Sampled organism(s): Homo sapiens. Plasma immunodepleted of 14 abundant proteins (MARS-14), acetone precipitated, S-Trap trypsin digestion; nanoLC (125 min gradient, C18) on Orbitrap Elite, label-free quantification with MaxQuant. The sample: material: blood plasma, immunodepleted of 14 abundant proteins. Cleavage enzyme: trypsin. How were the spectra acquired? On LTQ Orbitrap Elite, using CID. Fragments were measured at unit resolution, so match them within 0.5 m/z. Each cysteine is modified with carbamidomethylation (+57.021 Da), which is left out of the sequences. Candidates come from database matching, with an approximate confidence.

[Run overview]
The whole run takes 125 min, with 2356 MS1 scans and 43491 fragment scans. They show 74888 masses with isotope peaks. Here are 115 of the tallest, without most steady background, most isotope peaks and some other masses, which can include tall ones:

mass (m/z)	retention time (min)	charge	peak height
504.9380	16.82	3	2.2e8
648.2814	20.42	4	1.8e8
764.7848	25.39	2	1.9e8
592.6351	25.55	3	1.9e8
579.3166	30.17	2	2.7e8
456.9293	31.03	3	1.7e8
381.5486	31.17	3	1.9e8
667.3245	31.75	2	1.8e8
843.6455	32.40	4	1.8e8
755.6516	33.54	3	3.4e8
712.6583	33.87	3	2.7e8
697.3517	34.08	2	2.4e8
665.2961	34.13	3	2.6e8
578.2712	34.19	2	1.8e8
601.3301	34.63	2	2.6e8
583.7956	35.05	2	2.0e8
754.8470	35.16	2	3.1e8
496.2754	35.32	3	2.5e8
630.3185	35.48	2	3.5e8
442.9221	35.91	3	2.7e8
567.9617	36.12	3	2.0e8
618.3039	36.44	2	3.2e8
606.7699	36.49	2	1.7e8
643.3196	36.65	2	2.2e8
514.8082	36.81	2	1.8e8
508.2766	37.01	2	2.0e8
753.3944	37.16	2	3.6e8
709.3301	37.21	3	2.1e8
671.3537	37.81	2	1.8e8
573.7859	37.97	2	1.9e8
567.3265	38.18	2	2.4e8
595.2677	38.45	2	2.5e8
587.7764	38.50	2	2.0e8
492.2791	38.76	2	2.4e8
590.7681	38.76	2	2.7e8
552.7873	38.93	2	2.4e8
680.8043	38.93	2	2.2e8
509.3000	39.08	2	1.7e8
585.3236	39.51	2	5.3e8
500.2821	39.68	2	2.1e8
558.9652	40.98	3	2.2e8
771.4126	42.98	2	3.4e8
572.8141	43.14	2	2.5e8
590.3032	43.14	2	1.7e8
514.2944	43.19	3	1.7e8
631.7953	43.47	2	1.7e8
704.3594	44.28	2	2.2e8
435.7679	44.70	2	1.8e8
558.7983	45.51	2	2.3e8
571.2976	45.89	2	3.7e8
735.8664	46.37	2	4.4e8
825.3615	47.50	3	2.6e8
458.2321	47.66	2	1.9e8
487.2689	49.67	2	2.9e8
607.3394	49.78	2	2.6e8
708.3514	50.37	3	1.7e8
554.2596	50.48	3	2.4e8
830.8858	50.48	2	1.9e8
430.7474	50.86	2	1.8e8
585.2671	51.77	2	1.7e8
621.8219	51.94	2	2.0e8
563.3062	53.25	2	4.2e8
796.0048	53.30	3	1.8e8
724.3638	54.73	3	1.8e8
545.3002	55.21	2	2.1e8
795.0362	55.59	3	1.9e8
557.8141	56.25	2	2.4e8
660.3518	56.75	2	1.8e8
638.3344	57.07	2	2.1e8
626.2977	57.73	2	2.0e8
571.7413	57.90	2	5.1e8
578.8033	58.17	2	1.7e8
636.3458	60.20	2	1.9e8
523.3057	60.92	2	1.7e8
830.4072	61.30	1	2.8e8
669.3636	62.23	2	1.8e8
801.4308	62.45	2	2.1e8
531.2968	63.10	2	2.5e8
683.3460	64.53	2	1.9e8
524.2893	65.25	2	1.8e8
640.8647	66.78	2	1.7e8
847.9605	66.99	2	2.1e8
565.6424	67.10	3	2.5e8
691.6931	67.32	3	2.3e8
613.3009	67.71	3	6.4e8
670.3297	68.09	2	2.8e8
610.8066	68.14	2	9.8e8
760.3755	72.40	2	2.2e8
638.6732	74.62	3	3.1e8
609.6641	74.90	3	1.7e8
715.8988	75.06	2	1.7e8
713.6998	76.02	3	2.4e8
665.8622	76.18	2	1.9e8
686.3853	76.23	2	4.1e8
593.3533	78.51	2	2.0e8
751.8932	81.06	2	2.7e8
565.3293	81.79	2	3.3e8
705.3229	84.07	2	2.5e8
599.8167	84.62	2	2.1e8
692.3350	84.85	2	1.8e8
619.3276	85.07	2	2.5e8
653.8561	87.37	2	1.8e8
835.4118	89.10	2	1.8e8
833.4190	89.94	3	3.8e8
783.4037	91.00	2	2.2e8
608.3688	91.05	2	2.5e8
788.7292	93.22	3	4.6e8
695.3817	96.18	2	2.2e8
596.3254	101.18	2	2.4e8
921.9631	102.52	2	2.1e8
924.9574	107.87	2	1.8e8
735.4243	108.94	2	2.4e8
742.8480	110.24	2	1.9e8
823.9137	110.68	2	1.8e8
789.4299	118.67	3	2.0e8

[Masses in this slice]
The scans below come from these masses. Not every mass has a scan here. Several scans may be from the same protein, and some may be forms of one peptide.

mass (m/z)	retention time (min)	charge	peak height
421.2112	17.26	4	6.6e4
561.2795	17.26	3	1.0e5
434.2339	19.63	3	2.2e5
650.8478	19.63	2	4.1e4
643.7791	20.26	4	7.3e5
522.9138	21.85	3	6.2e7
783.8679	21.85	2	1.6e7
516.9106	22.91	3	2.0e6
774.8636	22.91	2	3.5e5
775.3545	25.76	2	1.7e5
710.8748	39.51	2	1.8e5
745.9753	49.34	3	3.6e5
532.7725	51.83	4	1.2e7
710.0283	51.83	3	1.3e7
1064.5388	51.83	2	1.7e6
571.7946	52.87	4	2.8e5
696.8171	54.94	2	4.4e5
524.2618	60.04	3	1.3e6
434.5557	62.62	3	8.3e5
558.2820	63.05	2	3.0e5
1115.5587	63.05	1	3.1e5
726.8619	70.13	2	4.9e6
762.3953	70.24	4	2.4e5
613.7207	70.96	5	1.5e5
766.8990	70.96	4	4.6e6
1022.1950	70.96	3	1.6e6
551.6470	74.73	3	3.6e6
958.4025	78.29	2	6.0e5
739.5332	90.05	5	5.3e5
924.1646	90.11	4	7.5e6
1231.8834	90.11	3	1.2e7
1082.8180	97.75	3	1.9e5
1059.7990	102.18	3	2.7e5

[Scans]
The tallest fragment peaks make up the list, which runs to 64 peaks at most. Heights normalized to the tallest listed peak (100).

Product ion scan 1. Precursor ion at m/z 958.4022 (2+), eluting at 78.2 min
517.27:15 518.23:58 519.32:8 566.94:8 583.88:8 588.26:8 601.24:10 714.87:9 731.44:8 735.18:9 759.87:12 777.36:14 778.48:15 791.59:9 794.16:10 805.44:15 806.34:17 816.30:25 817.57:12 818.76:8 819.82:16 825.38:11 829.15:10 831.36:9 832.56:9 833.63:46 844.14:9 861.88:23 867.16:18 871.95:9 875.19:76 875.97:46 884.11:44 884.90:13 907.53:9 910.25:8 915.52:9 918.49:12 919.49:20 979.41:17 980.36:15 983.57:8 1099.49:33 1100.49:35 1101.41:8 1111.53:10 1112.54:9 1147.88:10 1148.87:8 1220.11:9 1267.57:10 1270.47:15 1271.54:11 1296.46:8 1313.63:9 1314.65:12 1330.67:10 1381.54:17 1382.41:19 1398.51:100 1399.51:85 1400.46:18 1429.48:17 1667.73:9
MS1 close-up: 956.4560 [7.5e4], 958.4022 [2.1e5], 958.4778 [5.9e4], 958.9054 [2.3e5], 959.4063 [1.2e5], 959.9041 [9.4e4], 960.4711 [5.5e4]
Annotation:
518.23,y5+
817.57,y8+
1111.53,y10+
1429.48,y13+
601.24,b5+
805.44,b7+
1099.49,b9+
1270.47,b11+
1398.51,b12+
833.63,b15++
1381.54,b12-NH3+
777.36,a7+
884.11,b16++ or y16-H2O++
519.32,y5+ M+1
818.76,y8+ M+1
1271.54,b11+ M+1
1399.51,b12+ M+1
ID: MHSMNGFMYGNQPGLTM [firm, 99%]
From: Ceruloplasmin (CP, P00450)

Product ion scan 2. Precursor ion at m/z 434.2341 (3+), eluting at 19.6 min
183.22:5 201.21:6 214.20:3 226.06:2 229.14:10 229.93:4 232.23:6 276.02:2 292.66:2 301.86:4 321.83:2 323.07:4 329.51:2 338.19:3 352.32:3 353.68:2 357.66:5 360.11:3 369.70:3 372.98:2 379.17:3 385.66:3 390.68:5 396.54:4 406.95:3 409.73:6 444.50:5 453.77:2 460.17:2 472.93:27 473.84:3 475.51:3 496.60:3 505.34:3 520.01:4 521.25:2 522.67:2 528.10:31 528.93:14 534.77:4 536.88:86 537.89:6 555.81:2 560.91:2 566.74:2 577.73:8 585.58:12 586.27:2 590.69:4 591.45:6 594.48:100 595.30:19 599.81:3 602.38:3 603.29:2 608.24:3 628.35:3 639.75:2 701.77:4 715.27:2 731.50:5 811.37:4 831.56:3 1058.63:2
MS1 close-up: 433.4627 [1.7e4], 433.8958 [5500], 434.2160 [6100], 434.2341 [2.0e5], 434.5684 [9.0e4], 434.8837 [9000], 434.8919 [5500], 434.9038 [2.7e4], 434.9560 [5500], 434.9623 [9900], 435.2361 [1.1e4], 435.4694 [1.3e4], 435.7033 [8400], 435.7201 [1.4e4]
Annotation:
232.23,y2+
602.38,y5+
301.86,y5++
731.50,y6+
472.93,y8++
536.88,y9++
594.48,y10++
229.14,b2+
214.20,y2-H2O+
528.10,y9-H2O++
585.58,y10-H2O++
201.21,a2+
ID: IDQNVEELKGR [firm, 99%]
From: Apolipoprotein A-IV (APOA4, P06727)

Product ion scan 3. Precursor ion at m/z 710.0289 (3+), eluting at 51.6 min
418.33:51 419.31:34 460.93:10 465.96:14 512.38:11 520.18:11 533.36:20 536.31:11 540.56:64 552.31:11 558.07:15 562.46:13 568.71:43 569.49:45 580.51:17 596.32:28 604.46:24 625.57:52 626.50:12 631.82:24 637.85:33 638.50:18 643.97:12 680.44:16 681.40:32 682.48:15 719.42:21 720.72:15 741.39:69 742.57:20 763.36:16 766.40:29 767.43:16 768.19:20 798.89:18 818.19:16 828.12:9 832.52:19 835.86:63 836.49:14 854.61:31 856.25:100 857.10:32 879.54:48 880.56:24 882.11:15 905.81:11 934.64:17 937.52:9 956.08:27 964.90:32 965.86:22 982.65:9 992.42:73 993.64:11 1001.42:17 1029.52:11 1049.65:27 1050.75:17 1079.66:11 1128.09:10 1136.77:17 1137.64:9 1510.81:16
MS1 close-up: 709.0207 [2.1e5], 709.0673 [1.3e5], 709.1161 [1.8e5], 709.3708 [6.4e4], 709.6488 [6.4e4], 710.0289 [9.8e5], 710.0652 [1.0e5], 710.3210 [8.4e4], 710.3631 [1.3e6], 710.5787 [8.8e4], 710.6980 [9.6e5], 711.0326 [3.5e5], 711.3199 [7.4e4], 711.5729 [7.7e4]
Annotation:
418.33,y4+
533.36,y5+
604.46,y6+
741.39,y7+
854.61,y8+
982.65,y9+
1079.66,y10+
540.56,y10++
1136.77,y11+
568.71,y11++
625.57,y12++
835.86,y16++
964.90,y18++
1029.52,y19++
596.32,b5+
766.40,b7+
879.54,b8+
1049.65,b10+
637.85,b12++
856.25,b16++
905.81,b17++
836.49,y8-H2O+
681.40,a6+ or y13++
742.57,y7+ M+1
767.43,b7+ M+1
880.56,b8+ M+1
1050.75,b10+ M+1
1137.64,y11+ M+1
ID: AEEEHLGILGPQLHADVGDK [firm, 99%]
From: Ceruloplasmin (CP, P00450)

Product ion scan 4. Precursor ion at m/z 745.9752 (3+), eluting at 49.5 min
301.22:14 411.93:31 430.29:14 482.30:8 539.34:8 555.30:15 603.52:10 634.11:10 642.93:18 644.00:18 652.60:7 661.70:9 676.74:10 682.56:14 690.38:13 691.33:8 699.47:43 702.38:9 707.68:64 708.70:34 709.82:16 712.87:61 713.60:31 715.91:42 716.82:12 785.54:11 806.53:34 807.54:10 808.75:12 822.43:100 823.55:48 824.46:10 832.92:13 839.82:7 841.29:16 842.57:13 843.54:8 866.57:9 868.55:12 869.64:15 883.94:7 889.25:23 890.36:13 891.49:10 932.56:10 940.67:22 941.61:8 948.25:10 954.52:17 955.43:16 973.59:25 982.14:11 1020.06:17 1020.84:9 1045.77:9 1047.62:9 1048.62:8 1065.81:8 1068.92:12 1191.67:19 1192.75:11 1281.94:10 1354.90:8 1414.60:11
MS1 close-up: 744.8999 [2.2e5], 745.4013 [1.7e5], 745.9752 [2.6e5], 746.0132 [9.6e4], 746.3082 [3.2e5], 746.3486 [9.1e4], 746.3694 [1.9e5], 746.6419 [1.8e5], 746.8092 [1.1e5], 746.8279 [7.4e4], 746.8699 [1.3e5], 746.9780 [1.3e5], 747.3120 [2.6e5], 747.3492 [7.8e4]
Annotation:
555.30,y4+
822.43,y7+
411.93,y7++
642.93,y11++
301.22,b5++
1414.60,b12+
707.68,b12++
841.29,b15++
1045.77,b18++
866.57,y15-H2O++
823.55,y7+ M+1
ID: MHSMNGFM[+15.9949]YGNQPGLTM[+15.9949]CK [tentative, 55%] or MHSM[+15.9949]NGFMYGNQPGLTM[+15.9949]CK [speculative, 30%] or M[+15.9949]HSMNGFMYGNQPGLTM[+15.9949]CK [speculative, 10%]
The doubt is over which residue is modified.
From: Ceruloplasmin (CP, P00450)

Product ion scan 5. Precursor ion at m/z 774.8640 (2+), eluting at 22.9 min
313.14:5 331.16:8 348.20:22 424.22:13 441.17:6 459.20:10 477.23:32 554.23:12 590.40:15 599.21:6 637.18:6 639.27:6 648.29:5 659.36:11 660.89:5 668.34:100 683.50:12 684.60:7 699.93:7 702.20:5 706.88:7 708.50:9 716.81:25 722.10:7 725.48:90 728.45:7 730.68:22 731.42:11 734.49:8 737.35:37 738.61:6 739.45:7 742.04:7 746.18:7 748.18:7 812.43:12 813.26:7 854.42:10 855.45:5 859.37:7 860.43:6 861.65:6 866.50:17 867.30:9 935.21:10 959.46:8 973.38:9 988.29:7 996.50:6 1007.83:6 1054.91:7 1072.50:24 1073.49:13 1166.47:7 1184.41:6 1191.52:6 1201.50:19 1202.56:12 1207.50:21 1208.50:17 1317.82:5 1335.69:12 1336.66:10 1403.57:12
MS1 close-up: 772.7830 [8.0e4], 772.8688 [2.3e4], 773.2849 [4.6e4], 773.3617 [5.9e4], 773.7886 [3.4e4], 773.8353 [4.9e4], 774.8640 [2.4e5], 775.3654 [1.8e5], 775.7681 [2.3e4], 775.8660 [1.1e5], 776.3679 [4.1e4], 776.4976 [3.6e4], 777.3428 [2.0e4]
Annotation:
348.20,y3+
477.23,y4+
590.40,y5+
737.35,y6+
866.50,y7+
1207.50,y10+
1335.69,y11+
668.34,y11++
725.48,y12++
554.23,b5+
812.43,b7+
959.46,b8+
1072.50,b9+
1201.50,b10+
331.16,y3-NH3+
459.20,y4-H2O+
659.36,y11-H2O++
813.26,b7+ M+1
1073.49,b9+ M+1
1202.56,b10+ M+1
1208.50,y10+ M+1
1336.66,y11+ M+1
ID: VNKD[-18.0106]DEEFIESNK [tentative, 45%] or VNKDD[-18.0106]EEFIESNK [tentative, 40%]
The doubt is over which residue is modified.
From: Ceruloplasmin (CP, P00450)

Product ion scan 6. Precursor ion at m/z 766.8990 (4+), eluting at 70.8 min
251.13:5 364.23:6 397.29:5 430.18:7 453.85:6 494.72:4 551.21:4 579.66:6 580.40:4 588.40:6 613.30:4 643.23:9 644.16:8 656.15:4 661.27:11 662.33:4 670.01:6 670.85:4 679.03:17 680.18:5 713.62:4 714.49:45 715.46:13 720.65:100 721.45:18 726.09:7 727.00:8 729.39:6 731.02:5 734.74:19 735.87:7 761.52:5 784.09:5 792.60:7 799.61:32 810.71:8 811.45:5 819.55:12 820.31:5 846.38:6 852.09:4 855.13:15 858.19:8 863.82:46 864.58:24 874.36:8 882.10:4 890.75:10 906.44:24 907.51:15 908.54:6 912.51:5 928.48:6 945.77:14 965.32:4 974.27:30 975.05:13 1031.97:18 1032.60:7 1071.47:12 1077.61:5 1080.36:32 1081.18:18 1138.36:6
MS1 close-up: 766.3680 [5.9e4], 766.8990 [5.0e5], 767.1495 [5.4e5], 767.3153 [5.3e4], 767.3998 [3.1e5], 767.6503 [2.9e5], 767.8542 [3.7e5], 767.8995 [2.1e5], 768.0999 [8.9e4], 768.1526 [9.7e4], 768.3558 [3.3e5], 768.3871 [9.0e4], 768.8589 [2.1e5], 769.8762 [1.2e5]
Annotation:
761.52,y7+
679.03,y13++
714.49,y14++
799.61,y16++
1080.36,y21++
720.65,y21+++
251.13,b2+
364.23,b3+
661.27,b6+
792.60,b7+
906.44,b8+
734.74,b13++
784.09,b14++
819.55,b15++
890.75,b17++
643.23,y12++ or b6-H2O+
855.13,b16++ or y17-H2O++
863.82,y17++ or y25+++
945.77,y18++ or b18-H2O++
974.27,y19++ or b19-H2O++
1031.97,y20++ or b20++
662.33,b6+ M+1
907.51,b8+ M+1
ID: IHILPSMNPDGYEVAAAQGPNKPGYLVGR [firm, 99%]
From: Carboxypeptidase N catalytic chain (CPN1, P15169)

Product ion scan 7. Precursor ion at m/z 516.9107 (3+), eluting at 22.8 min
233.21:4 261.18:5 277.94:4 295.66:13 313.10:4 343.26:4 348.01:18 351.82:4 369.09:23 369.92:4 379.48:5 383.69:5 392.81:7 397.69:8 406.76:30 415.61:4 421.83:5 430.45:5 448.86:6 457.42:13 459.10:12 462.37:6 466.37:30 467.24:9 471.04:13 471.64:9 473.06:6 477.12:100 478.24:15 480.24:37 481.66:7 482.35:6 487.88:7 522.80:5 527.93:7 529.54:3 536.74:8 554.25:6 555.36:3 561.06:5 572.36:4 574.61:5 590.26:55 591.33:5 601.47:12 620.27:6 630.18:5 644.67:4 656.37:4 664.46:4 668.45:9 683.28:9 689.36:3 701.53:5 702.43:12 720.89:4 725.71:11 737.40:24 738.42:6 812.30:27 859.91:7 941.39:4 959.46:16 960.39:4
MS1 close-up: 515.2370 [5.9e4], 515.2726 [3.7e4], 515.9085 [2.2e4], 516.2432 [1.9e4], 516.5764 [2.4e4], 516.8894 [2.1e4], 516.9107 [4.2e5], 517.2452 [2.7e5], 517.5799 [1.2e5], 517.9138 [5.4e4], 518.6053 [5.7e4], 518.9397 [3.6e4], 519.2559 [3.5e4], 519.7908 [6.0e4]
Annotation:
261.18,y2+
348.01,y3+
477.12,y4+
590.26,y5+
295.66,y5++
737.40,y6+
369.09,y6++
668.45,y11++
725.71,y12++
457.42,b4+
554.25,b5+
683.28,b6+
812.30,b7+
406.76,b7++
959.46,b8+
480.24,b8++
536.74,b9++
601.47,b10++
459.10,y4-H2O+
572.36,y5-H2O+
471.64,b8-NH3++ or b8-H2O++
478.24,y4+ M+1
591.33,y5+ M+1
738.42,y6+ M+1
960.39,b8+ M+1
ID: VNKDD[-18.0106]EEFIESNK [tentative, 40%] or VNKD[-18.0106]DEEFIESNK [speculative, 25%] or VNKDDE[-18.0106]EFIESNK [speculative, 10%] or VNKDDEE[-18.0106]FIESNK [speculative, 10%]
The doubt is over which residue is modified.
From: Ceruloplasmin (CP, P00450)

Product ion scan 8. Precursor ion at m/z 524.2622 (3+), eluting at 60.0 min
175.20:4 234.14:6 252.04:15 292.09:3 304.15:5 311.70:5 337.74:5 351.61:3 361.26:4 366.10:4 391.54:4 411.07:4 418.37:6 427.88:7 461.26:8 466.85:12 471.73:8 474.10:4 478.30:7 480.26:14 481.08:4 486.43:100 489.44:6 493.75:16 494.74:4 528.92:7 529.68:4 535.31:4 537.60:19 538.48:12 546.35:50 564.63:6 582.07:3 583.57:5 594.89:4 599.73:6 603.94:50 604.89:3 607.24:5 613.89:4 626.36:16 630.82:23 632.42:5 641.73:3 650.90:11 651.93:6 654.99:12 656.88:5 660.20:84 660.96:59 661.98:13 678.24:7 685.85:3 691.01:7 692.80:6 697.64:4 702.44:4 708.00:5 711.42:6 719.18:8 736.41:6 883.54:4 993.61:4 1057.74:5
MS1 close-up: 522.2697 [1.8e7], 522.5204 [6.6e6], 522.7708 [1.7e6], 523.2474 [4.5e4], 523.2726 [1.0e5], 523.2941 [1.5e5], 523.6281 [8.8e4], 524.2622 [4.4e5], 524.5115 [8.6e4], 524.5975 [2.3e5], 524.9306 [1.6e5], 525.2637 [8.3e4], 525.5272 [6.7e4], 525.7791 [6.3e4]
Annotation:
175.20,y1+
478.30,y3+
607.24,y4+
546.35,y8++
603.94,y9++
660.20,y10++
486.43,y11+++
252.04,b3+
480.26,b5+
461.26,y3-NH3+
234.14,b3-H2O+
481.08,b5+ M+1
ID: GGHLDQQVEEFRR [firm, 99%]
From: Apolipoprotein A-IV (APOA4, P06727)

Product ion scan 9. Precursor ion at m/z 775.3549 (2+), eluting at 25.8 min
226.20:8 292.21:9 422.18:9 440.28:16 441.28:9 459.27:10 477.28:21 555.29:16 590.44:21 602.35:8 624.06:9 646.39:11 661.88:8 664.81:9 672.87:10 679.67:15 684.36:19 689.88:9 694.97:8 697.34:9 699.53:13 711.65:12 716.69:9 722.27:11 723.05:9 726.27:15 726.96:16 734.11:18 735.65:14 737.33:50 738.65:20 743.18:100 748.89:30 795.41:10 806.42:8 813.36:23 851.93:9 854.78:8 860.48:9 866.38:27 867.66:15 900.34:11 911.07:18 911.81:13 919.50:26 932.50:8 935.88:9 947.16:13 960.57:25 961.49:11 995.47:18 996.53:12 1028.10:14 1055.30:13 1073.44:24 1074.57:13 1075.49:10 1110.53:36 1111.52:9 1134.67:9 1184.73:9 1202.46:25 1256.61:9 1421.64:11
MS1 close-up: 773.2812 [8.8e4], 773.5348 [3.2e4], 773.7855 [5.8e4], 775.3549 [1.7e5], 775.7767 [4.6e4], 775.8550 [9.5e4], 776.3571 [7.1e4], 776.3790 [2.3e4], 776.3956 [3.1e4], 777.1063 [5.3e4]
Annotation:
477.28,y4+
590.44,y5+
737.33,y6+
866.38,y7+
995.47,y8+
1110.53,y9+
440.28,b4+
555.29,b5+
684.36,b6+
813.36,b7+
960.57,b8+
1073.44,b9+
1202.46,b10+
459.27,y4-H2O+
422.18,b4-H2O+
795.41,b7-H2O+
961.49,b8+ M+1
996.53,y8+ M+1
1074.57,b9+ M+1
1111.52,y9+ M+1
ID: VN[-17.0265]KDDEEFIESNK [fair, 70%]
From: Ceruloplasmin (CP, P00450), if the peptide is right

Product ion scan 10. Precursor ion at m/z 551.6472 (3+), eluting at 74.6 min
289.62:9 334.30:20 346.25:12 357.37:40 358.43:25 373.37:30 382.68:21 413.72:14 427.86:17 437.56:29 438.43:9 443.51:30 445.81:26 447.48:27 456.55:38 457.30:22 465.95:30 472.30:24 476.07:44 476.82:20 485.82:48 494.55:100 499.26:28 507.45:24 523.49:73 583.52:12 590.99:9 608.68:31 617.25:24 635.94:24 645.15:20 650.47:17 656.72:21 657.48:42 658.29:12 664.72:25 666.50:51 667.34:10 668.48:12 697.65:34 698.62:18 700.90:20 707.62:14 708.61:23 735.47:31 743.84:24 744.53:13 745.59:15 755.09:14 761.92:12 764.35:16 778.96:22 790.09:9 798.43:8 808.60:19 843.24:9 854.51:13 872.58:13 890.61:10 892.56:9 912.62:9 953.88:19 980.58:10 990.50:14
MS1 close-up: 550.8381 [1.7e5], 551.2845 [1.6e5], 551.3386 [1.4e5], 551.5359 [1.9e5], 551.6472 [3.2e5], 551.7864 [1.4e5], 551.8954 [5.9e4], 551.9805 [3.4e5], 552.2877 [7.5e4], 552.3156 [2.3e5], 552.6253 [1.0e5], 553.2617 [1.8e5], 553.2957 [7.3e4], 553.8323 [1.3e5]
Annotation:
357.37,y3+
456.55,y4+
656.72,y6+
890.61,y8+
494.55,y9++
608.68,y11++
382.68,b7++
697.65,b13++
373.37,b7-H2O++
ID: PKPDDLPFSTVVPLK [firm, 99%]
From: Beta-2-glycoprotein 1 (APOH, P02749)

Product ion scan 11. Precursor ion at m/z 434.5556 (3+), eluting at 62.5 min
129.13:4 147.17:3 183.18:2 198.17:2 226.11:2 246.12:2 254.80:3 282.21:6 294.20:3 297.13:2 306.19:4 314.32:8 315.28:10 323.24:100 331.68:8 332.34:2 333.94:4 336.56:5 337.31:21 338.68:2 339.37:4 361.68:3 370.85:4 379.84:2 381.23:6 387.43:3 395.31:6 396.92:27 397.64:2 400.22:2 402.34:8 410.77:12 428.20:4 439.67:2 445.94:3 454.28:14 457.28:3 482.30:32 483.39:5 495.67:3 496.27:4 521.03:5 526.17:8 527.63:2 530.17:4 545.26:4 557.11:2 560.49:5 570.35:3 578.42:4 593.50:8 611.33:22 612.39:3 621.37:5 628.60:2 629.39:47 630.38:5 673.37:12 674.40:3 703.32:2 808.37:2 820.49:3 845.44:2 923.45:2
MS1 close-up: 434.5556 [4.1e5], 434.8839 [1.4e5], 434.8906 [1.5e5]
Annotation:
147.17,y1+
294.20,y2+
395.31,y3+
482.30,y4+
629.39,y5+
845.44,y7+
457.28,b4+
673.37,b6+
337.31,b6++
820.49,b7+
410.77,b7++
454.28,b8++
578.42,b10++
129.13,y1-H2O+
611.33,y5-H2O+
315.28,a3+ or y5++
483.39,y4+ M+1
630.38,y5+ M+1
674.40,b6+ M+1
ID: DKVNS[-18.0106]FFSTFK [fair, 70%] or D[-18.0106]KVNSFFSTFK [speculative, 15%]
The doubt is over which residue is modified.
From: Apolipoprotein A-IV (APOA4, P06727)

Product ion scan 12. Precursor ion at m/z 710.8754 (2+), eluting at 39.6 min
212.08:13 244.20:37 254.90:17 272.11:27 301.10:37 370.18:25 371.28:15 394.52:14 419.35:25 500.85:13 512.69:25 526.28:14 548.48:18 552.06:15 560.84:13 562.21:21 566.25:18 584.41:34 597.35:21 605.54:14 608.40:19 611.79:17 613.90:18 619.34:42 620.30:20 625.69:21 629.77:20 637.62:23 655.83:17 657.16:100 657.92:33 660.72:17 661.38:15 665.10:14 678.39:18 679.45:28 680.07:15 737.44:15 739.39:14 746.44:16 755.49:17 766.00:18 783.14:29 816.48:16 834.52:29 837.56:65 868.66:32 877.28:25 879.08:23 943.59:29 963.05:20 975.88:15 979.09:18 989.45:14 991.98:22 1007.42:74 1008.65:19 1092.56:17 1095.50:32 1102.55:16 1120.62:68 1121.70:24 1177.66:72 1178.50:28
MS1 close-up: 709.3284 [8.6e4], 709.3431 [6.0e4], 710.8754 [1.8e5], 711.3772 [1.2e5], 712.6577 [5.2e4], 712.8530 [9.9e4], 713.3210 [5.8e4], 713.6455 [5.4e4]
Annotation:
244.20,y2+
301.10,y3+
584.41,y6+
834.52,y8+
1092.56,y10+
837.56,b7+
1007.42,b9+
1120.62,b10+
1177.66,b11+
989.45,b9-H2O+
1102.55,b10-H2O+
1121.70,b10+ M+1
1178.50,b11+ M+1
ID: KAEEEHLGILGPQ [firm, 99%]
From: Ceruloplasmin (CP, P00450)

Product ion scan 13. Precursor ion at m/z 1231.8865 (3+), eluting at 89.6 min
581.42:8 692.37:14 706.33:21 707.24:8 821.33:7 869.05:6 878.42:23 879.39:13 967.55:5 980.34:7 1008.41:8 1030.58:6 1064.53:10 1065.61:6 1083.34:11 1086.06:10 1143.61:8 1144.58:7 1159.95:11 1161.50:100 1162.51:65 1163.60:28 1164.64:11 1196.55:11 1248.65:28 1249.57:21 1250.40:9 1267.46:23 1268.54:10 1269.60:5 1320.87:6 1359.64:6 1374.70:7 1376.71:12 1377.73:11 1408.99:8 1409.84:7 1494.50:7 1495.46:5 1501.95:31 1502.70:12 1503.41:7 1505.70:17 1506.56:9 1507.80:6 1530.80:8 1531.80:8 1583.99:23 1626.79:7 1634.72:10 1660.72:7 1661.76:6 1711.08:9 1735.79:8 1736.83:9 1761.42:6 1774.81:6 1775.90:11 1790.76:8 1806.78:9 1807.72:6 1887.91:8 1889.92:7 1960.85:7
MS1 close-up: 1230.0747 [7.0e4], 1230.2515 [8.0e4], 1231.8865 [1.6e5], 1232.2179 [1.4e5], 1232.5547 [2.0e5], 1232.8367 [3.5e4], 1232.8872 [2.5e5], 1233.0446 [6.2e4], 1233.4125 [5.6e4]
Annotation:
706.33,y6+
821.33,y7+
878.42,y8+
1064.53,y10+
1161.50,y11+
581.42,y11++
1248.65,y12+
1376.71,y13+
1505.70,y14+
1634.72,y15+
1735.79,y16+
1806.78,y17+
1501.95,y27++
692.37,b6+
1530.80,b13+
1661.76,b14+
1774.81,b15+
1887.91,b16+
1030.58,b18++
1159.95,b20++
1267.46,b22++
1143.61,y11-H2O+
1359.64,y13-NH3+
1086.06,b19-H2O++
1502.70,a13+
707.24,y6+ M+1
879.39,y8+ M+1
1065.61,y10+ M+1
1162.51,y11+ M+1
1377.73,y13+ M+1
1506.56,y14+ M+1
1531.80,b13+ M+1
1736.83,y16+ M+1
1807.72,y17+ M+1
ID: ADDKVYPGEQYTYMLLATEEQSPGEGDGNCVTR [firm, 99%]
From: Ceruloplasmin (CP, P00450)

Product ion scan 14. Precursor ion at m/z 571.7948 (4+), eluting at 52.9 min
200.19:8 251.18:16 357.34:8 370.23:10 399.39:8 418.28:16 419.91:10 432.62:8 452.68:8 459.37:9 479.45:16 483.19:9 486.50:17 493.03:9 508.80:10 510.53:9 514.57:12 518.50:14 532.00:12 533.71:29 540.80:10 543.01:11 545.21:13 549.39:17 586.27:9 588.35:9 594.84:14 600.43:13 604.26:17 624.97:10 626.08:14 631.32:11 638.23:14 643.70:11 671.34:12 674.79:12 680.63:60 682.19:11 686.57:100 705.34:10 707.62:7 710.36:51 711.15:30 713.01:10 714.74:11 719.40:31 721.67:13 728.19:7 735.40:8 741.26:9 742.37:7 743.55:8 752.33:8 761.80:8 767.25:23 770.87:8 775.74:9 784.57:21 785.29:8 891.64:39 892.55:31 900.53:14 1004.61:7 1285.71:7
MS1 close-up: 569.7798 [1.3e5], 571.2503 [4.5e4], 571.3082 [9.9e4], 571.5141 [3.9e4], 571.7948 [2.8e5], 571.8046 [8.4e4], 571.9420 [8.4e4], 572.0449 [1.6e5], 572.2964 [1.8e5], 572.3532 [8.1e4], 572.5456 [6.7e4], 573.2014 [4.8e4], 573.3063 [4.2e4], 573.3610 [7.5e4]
Relative to scan 3, this peptide measures about 156.09 Da heavier. Recurring here: scan 3's y4+, y6+ and y7+. Moved by the same mass: that scan's b5+ to 752.33 (b6+ here).
Annotation:
418.28,y4+
604.26,y6+
741.26,y7+
682.19,y13++
767.25,y15++
686.57,y19+++
357.34,b3+
486.50,b4+
752.33,b6+
518.50,b9++
680.63,y19-H2O+++
735.40,b6-NH3+
1285.71,b12-NH3+
200.19,a2+
710.36,y20+++ or y14++
ID: [+27.9949]-KAEEEHLGILGPQLHADVGDK [tentative, 55%] or K[+27.9949]AEEEHLGILGPQLHADVGDK [speculative, 10%]
The doubt is over which residue is modified.
From: Ceruloplasmin (CP, P00450), if the peptide is right

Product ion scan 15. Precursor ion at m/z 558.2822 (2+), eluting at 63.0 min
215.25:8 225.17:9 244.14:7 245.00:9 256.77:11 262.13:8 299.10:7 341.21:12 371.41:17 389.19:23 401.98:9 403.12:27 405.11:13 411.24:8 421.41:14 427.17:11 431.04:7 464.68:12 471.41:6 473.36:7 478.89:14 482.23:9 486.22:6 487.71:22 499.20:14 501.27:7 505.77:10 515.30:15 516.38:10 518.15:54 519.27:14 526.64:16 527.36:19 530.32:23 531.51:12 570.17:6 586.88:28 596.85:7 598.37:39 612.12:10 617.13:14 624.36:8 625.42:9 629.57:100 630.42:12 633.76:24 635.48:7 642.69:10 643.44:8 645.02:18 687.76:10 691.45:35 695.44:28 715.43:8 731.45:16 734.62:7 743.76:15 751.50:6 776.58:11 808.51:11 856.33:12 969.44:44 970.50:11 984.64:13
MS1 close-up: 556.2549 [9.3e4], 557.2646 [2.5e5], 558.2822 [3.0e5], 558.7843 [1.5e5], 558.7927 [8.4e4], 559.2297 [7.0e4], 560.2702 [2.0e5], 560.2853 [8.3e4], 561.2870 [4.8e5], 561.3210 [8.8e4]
Annotation:
389.19,y3+
518.15,y4+
731.45,y6+
487.71,y8++
499.20,b4+
598.37,b5+
856.33,b7+
969.44,b8+
501.27,y4-NH3+
482.23,b4-NH3+
519.27,y4+ M+1
970.50,b8+ M+1
ID: [+27.9949]-IDQNVEELK [good, 90%]
From: Apolipoprotein A-IV (APOA4, P06727)

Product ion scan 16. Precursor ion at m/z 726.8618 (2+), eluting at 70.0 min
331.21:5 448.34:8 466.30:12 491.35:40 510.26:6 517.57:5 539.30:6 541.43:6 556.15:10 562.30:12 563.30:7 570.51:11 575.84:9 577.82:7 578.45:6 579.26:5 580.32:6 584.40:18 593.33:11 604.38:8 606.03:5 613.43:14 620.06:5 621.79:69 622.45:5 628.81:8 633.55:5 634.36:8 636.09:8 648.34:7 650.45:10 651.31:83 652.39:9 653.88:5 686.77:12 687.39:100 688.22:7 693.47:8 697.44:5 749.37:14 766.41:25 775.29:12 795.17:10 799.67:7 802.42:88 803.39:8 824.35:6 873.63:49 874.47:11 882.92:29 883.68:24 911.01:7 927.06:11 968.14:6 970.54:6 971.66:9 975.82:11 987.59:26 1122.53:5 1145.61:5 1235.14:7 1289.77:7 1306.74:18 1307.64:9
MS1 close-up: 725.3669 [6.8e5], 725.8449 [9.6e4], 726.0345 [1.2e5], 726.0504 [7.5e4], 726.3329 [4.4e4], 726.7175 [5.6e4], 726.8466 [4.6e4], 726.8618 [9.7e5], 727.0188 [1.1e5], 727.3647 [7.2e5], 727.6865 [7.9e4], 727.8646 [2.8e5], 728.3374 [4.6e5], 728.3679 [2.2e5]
Annotation: no ion series assigned
ID: none found

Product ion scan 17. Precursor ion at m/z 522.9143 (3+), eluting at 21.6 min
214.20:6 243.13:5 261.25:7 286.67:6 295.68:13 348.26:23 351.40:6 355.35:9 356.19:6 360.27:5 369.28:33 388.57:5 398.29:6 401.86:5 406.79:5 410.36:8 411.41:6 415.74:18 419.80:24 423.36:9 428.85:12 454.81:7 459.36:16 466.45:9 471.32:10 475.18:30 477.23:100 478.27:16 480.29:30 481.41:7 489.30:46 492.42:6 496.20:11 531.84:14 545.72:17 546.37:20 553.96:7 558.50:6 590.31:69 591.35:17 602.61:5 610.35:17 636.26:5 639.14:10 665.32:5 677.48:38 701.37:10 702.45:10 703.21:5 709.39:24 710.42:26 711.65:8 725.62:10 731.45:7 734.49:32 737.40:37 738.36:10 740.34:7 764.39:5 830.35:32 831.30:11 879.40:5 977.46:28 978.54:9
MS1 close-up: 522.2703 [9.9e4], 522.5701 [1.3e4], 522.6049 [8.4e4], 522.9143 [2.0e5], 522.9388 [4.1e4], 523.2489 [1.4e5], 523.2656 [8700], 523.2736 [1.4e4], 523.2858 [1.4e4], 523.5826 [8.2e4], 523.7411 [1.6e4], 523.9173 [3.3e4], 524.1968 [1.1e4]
Annotation:
261.25,y2+
348.26,y3+
477.23,y4+
590.31,y5+
295.68,y5++
737.40,y6+
369.28,y6++
677.48,y11++
734.49,y12++
214.20,b2+
701.37,b6+
351.40,b6++
830.35,b7+
415.74,b7++
977.46,b8+
489.30,b8++
545.72,b9++
610.35,b10++
243.13,y2-H2O+
360.27,y6-H2O++
406.79,b7-H2O++
480.29,b8-H2O++
478.27,y4+ M+1
591.35,y5+ M+1
738.36,y6+ M+1
831.30,b7+ M+1
978.54,b8+ M+1
ID: VNKDDEEFIESNK [firm, 99%]
From: Ceruloplasmin (CP, P00450)

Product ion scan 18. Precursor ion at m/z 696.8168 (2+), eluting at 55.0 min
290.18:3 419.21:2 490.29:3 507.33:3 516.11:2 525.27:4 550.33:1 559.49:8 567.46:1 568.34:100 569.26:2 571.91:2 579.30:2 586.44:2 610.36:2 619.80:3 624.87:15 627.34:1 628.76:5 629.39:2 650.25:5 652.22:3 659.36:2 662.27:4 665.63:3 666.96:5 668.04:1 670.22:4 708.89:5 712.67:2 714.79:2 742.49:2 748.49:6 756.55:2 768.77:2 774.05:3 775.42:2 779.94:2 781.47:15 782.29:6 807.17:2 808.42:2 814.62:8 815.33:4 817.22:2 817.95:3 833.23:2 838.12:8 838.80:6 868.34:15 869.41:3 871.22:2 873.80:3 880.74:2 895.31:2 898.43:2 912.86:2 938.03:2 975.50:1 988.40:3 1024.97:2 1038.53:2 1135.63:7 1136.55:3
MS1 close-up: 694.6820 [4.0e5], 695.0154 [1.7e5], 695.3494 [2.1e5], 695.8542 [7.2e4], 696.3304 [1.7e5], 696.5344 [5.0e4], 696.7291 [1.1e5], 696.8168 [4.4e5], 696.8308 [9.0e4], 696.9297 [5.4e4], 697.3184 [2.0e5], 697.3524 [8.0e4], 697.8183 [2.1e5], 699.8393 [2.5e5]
Annotation:
290.18,y2+
419.21,y3+
490.29,y4+
650.25,y5+
781.47,y6+
868.34,y7+
1135.63,y10+
568.34,y10++
624.87,y11++
525.27,b6+
507.33,b6-H2O+
782.29,y6+ M+1
869.41,y7+ M+1
1136.55,y10+ M+1
ID: GSLPGLSMCAEDR [firm, 99%]
From: Ceruloplasmin (CP, P00450)

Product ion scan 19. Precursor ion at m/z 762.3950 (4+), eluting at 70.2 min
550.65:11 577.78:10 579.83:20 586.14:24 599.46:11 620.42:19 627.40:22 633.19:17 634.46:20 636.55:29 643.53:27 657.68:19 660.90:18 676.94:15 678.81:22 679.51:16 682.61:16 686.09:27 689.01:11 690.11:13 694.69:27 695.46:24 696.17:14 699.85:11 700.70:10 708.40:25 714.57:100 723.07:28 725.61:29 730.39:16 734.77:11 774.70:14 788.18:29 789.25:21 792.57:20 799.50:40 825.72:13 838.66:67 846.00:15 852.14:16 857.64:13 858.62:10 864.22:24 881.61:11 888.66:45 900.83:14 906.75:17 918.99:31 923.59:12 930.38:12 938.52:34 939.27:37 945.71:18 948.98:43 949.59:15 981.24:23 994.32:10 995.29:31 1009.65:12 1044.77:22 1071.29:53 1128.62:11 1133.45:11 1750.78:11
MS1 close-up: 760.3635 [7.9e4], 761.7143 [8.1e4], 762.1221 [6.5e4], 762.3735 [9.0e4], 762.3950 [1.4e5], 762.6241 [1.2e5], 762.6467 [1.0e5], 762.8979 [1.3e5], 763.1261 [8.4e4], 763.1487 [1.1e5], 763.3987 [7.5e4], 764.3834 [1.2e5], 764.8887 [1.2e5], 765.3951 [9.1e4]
Annotation: no ion series assigned
ID: not identified

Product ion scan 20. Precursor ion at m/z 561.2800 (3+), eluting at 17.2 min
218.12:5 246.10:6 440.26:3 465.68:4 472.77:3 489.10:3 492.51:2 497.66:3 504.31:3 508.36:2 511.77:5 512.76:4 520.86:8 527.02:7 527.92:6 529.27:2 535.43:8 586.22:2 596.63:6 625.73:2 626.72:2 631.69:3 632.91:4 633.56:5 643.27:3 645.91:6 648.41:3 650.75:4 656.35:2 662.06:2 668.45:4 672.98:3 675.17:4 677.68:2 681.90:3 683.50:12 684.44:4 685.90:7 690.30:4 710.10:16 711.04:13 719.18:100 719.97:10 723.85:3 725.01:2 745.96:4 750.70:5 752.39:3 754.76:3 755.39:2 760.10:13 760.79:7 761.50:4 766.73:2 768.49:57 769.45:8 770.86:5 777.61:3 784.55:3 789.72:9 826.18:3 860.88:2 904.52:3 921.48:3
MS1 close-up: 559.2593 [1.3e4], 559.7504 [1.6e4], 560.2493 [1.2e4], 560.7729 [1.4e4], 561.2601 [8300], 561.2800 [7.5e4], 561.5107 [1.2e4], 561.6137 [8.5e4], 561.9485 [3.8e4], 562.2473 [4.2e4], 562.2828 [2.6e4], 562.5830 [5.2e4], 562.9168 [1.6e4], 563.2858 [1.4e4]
Annotation:
440.26,y4+
648.41,y6+
761.50,y7+
683.50,y12++
921.48,b8+
768.49,b14++
218.12,a2+
710.10,b13-H2O++ or y13-H2O++
719.18,y13++ or b13++
ID: NMATRPYSIHAHGVQ [firm, 99%]
From: Ceruloplasmin (CP, P00450)

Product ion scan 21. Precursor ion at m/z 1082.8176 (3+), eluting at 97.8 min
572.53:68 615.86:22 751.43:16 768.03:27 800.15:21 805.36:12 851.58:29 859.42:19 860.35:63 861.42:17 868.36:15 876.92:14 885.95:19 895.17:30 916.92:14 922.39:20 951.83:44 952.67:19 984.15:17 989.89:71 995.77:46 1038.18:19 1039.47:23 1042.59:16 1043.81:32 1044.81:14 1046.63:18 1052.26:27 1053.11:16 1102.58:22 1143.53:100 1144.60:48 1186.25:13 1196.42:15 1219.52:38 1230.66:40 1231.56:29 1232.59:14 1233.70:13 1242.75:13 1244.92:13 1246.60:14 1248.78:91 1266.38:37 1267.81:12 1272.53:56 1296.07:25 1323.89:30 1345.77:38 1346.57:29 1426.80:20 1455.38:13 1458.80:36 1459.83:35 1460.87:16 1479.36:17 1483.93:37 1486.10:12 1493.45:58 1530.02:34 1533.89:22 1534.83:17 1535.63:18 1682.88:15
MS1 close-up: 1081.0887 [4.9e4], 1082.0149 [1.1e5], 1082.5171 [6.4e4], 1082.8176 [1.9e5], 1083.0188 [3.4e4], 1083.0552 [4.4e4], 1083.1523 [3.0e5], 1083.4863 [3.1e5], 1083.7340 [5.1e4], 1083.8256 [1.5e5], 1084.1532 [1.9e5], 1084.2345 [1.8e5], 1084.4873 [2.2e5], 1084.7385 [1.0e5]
Annotation:
860.35,y8+
1046.63,y10+
1143.53,y11+
572.53,y11++
1230.66,y12+
615.86,y12++
859.42,y16++
895.17,y17++
951.83,y18++
1345.77,b11+
1458.80,b12+
1530.02,b13+
800.15,y15-H2O++
1043.81,b18-H2O++
861.42,y8+ M+1
1144.60,y11+ M+1
1231.56,y12+ M+1
1346.57,b11+ M+1
1459.83,b12+ M+1
ID: VYPGEQYTYMLLATEEQSPGEGD[-18.0106]GNCVTR [speculative, 30%] or VYPGEQYTYMLLATEEQSPGEGDGNCVT[-18.0106]R [speculative, 5%]
The doubt is over which residue is modified.
From: Ceruloplasmin (CP, P00450), if the peptide is right

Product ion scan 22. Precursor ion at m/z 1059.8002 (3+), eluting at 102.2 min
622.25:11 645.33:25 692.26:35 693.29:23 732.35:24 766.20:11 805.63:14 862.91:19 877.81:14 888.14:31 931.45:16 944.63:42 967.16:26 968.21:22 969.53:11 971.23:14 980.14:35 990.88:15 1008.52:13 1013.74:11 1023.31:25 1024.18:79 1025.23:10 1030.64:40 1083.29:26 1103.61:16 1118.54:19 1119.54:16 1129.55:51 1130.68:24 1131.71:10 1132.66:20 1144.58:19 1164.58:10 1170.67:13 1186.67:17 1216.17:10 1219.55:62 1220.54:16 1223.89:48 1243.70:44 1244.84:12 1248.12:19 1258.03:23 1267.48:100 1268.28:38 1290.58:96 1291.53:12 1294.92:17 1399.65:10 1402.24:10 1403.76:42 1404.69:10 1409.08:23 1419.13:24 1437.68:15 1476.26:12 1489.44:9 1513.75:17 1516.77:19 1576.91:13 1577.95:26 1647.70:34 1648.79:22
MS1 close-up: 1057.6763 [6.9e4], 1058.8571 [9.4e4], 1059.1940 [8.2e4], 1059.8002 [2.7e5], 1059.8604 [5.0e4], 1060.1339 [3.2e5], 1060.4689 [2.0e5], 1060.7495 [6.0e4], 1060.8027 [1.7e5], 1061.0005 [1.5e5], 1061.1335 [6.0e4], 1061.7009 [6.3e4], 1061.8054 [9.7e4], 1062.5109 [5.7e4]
Compared with scan 13, the neutral mass is about 516.26 Da lighter. Shared peaks include scan 13's b6+, b18++ and b22++. Shifted by that mass: that scan's y11+ to 645.33 (y7+ here), y12+ to 732.35 (y8+ here), y15+ to 1118.54 (y11+ here), y16+ to 1219.55 (y12+ here), y17+ to 1290.58 (y13+ here).
Annotation:
645.33,y7+
732.35,y8+
1118.54,y11+
1219.55,y12+
1290.58,y13+
1403.76,y14+
1516.77,y15+
1647.70,y16+
692.26,b6+
1103.61,b10+
766.20,b13++
888.14,b15++
944.63,b16++
980.14,b17++
1030.64,b18++
1223.89,b21++
1267.48,b22++
1513.75,b13-NH3+
1399.65,b25-H2O++
1119.54,y11+ M+1
1220.54,y12+ M+1
1291.53,y13+ M+1
1404.69,y14+ M+1
1648.79,y16+ M+1
ID: ADDKVYPGEQYTYMLLATEEQSPGEGDGN [good, 90%]
From: Ceruloplasmin (CP, P00450)

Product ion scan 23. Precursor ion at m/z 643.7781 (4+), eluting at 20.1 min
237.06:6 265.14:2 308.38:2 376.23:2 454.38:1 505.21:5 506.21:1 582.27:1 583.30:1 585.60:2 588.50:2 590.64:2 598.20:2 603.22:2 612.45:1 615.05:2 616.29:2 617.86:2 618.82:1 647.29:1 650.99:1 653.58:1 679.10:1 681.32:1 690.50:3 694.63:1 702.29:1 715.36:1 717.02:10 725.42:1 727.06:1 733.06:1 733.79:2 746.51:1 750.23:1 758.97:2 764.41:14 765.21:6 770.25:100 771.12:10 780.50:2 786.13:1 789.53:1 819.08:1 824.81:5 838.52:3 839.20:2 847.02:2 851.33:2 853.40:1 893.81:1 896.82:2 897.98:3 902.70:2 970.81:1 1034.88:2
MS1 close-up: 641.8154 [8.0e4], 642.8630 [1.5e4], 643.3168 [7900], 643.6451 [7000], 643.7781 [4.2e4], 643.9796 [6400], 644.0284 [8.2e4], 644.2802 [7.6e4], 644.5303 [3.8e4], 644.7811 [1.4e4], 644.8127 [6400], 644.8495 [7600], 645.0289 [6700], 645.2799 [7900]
Annotation:
505.21,y4+
717.02,y18+++
770.25,y19+++
237.06,a2+
764.41,y19-H2O+++ or y19-NH3+++
506.21,y4+ M+1
ID: TYCSEPEKVDKD[-18.0106]NEDFQESNR [speculative, 25%] or TYCSEPEKVD[-18.0106]KDNEDFQESNR [speculative, 25%] or TYCSEPEKVDKDNED[-18.0106]FQESNR [speculative, 20%] or TYCSEPEKVDKDNE[-18.0106]DFQESNR [speculative, 10%]
The doubt is over which residue is modified.
From: Ceruloplasmin (CP, P00450)

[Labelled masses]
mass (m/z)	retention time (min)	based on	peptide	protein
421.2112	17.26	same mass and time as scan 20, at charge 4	NMATRPYSIHAHGVQ	CP
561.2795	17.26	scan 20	NMATRPYSIHAHGVQ	CP
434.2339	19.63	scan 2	IDQNVEELKGR	APOA4
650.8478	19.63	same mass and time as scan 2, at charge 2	IDQNVEELKGR	APOA4
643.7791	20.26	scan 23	TYCSEPEKVDKD[-18.0106]NEDFQESNR (site uncertain)	CP
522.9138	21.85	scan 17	VNKDDEEFIESNK	CP
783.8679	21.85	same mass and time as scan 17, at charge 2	VNKDDEEFIESNK	CP
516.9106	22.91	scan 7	VNKDD[-18.0106]EEFIESNK (site uncertain)	CP
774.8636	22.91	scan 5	VNKD[-18.0106]DEEFIESNK (site uncertain)	CP
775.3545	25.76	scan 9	VN[-17.0265]KDDEEFIESNK (uncertain)	CP, if the peptide is right
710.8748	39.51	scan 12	KAEEEHLGILGPQ	CP
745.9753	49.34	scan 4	MHSMNGFM[+15.9949]YGNQPGLTM[+15.9949]CK (site uncertain)	CP
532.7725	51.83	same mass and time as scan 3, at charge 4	AEEEHLGILGPQLHADVGDK	CP
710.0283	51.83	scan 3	AEEEHLGILGPQLHADVGDK	CP
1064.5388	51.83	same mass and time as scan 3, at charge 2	AEEEHLGILGPQLHADVGDK	CP
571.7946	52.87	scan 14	[+27.9949]-KAEEEHLGILGPQLHADVGDK (uncertain)	CP, if the peptide is right
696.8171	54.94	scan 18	GSLPGLSMCAEDR	CP
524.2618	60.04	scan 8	GGHLDQQVEEFRR	APOA4
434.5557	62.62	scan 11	DKVNS[-18.0106]FFSTFK (site uncertain)	APOA4
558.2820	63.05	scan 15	[+27.9949]-IDQNVEELK	APOA4
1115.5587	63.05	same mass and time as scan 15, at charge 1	[+27.9949]-IDQNVEELK	APOA4
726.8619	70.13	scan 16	unknown	-
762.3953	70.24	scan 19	unknown	-
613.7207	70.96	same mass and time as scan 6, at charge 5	IHILPSMNPDGYEVAAAQGPNKPGYLVGR	CPN1
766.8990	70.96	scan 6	IHILPSMNPDGYEVAAAQGPNKPGYLVGR	CPN1
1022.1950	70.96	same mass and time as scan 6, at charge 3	IHILPSMNPDGYEVAAAQGPNKPGYLVGR	CPN1
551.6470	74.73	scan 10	PKPDDLPFSTVVPLK	APOH
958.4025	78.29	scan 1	MHSMNGFMYGNQPGLTM	CP
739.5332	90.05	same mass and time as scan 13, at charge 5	ADDKVYPGEQYTYMLLATEEQSPGEGDGNCVTR	CP
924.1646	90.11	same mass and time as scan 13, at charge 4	ADDKVYPGEQYTYMLLATEEQSPGEGDGNCVTR	CP
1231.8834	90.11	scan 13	ADDKVYPGEQYTYMLLATEEQSPGEGDGNCVTR	CP
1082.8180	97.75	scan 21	VYPGEQYTYMLLATEEQSPGEGD[-18.0106]GNCVTR (only a guess)	CP, if the peptide is right
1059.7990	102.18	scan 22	ADDKVYPGEQYTYMLLATEEQSPGEGDGN	CP

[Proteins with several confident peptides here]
- Scans 1, 3, 4, 5, 7, 12, 13, 17, 18, 20, 22 and 23: 10 peptides of Ceruloplasmin (CP, P00450). These scans cover residues 145-177, 238-258, 268-280, 620-638, 799-819, 826-840 and 945-957 of its 1065 residues. Scans 9, 14 and 21 may belong here too.
- Scans 2, 8, 11 and 15: 4 peptides of Apolipoprotein A-IV (APOA4, P06727). These scans cover residues 190-200, 293-305 and 349-359 of its 396 residues.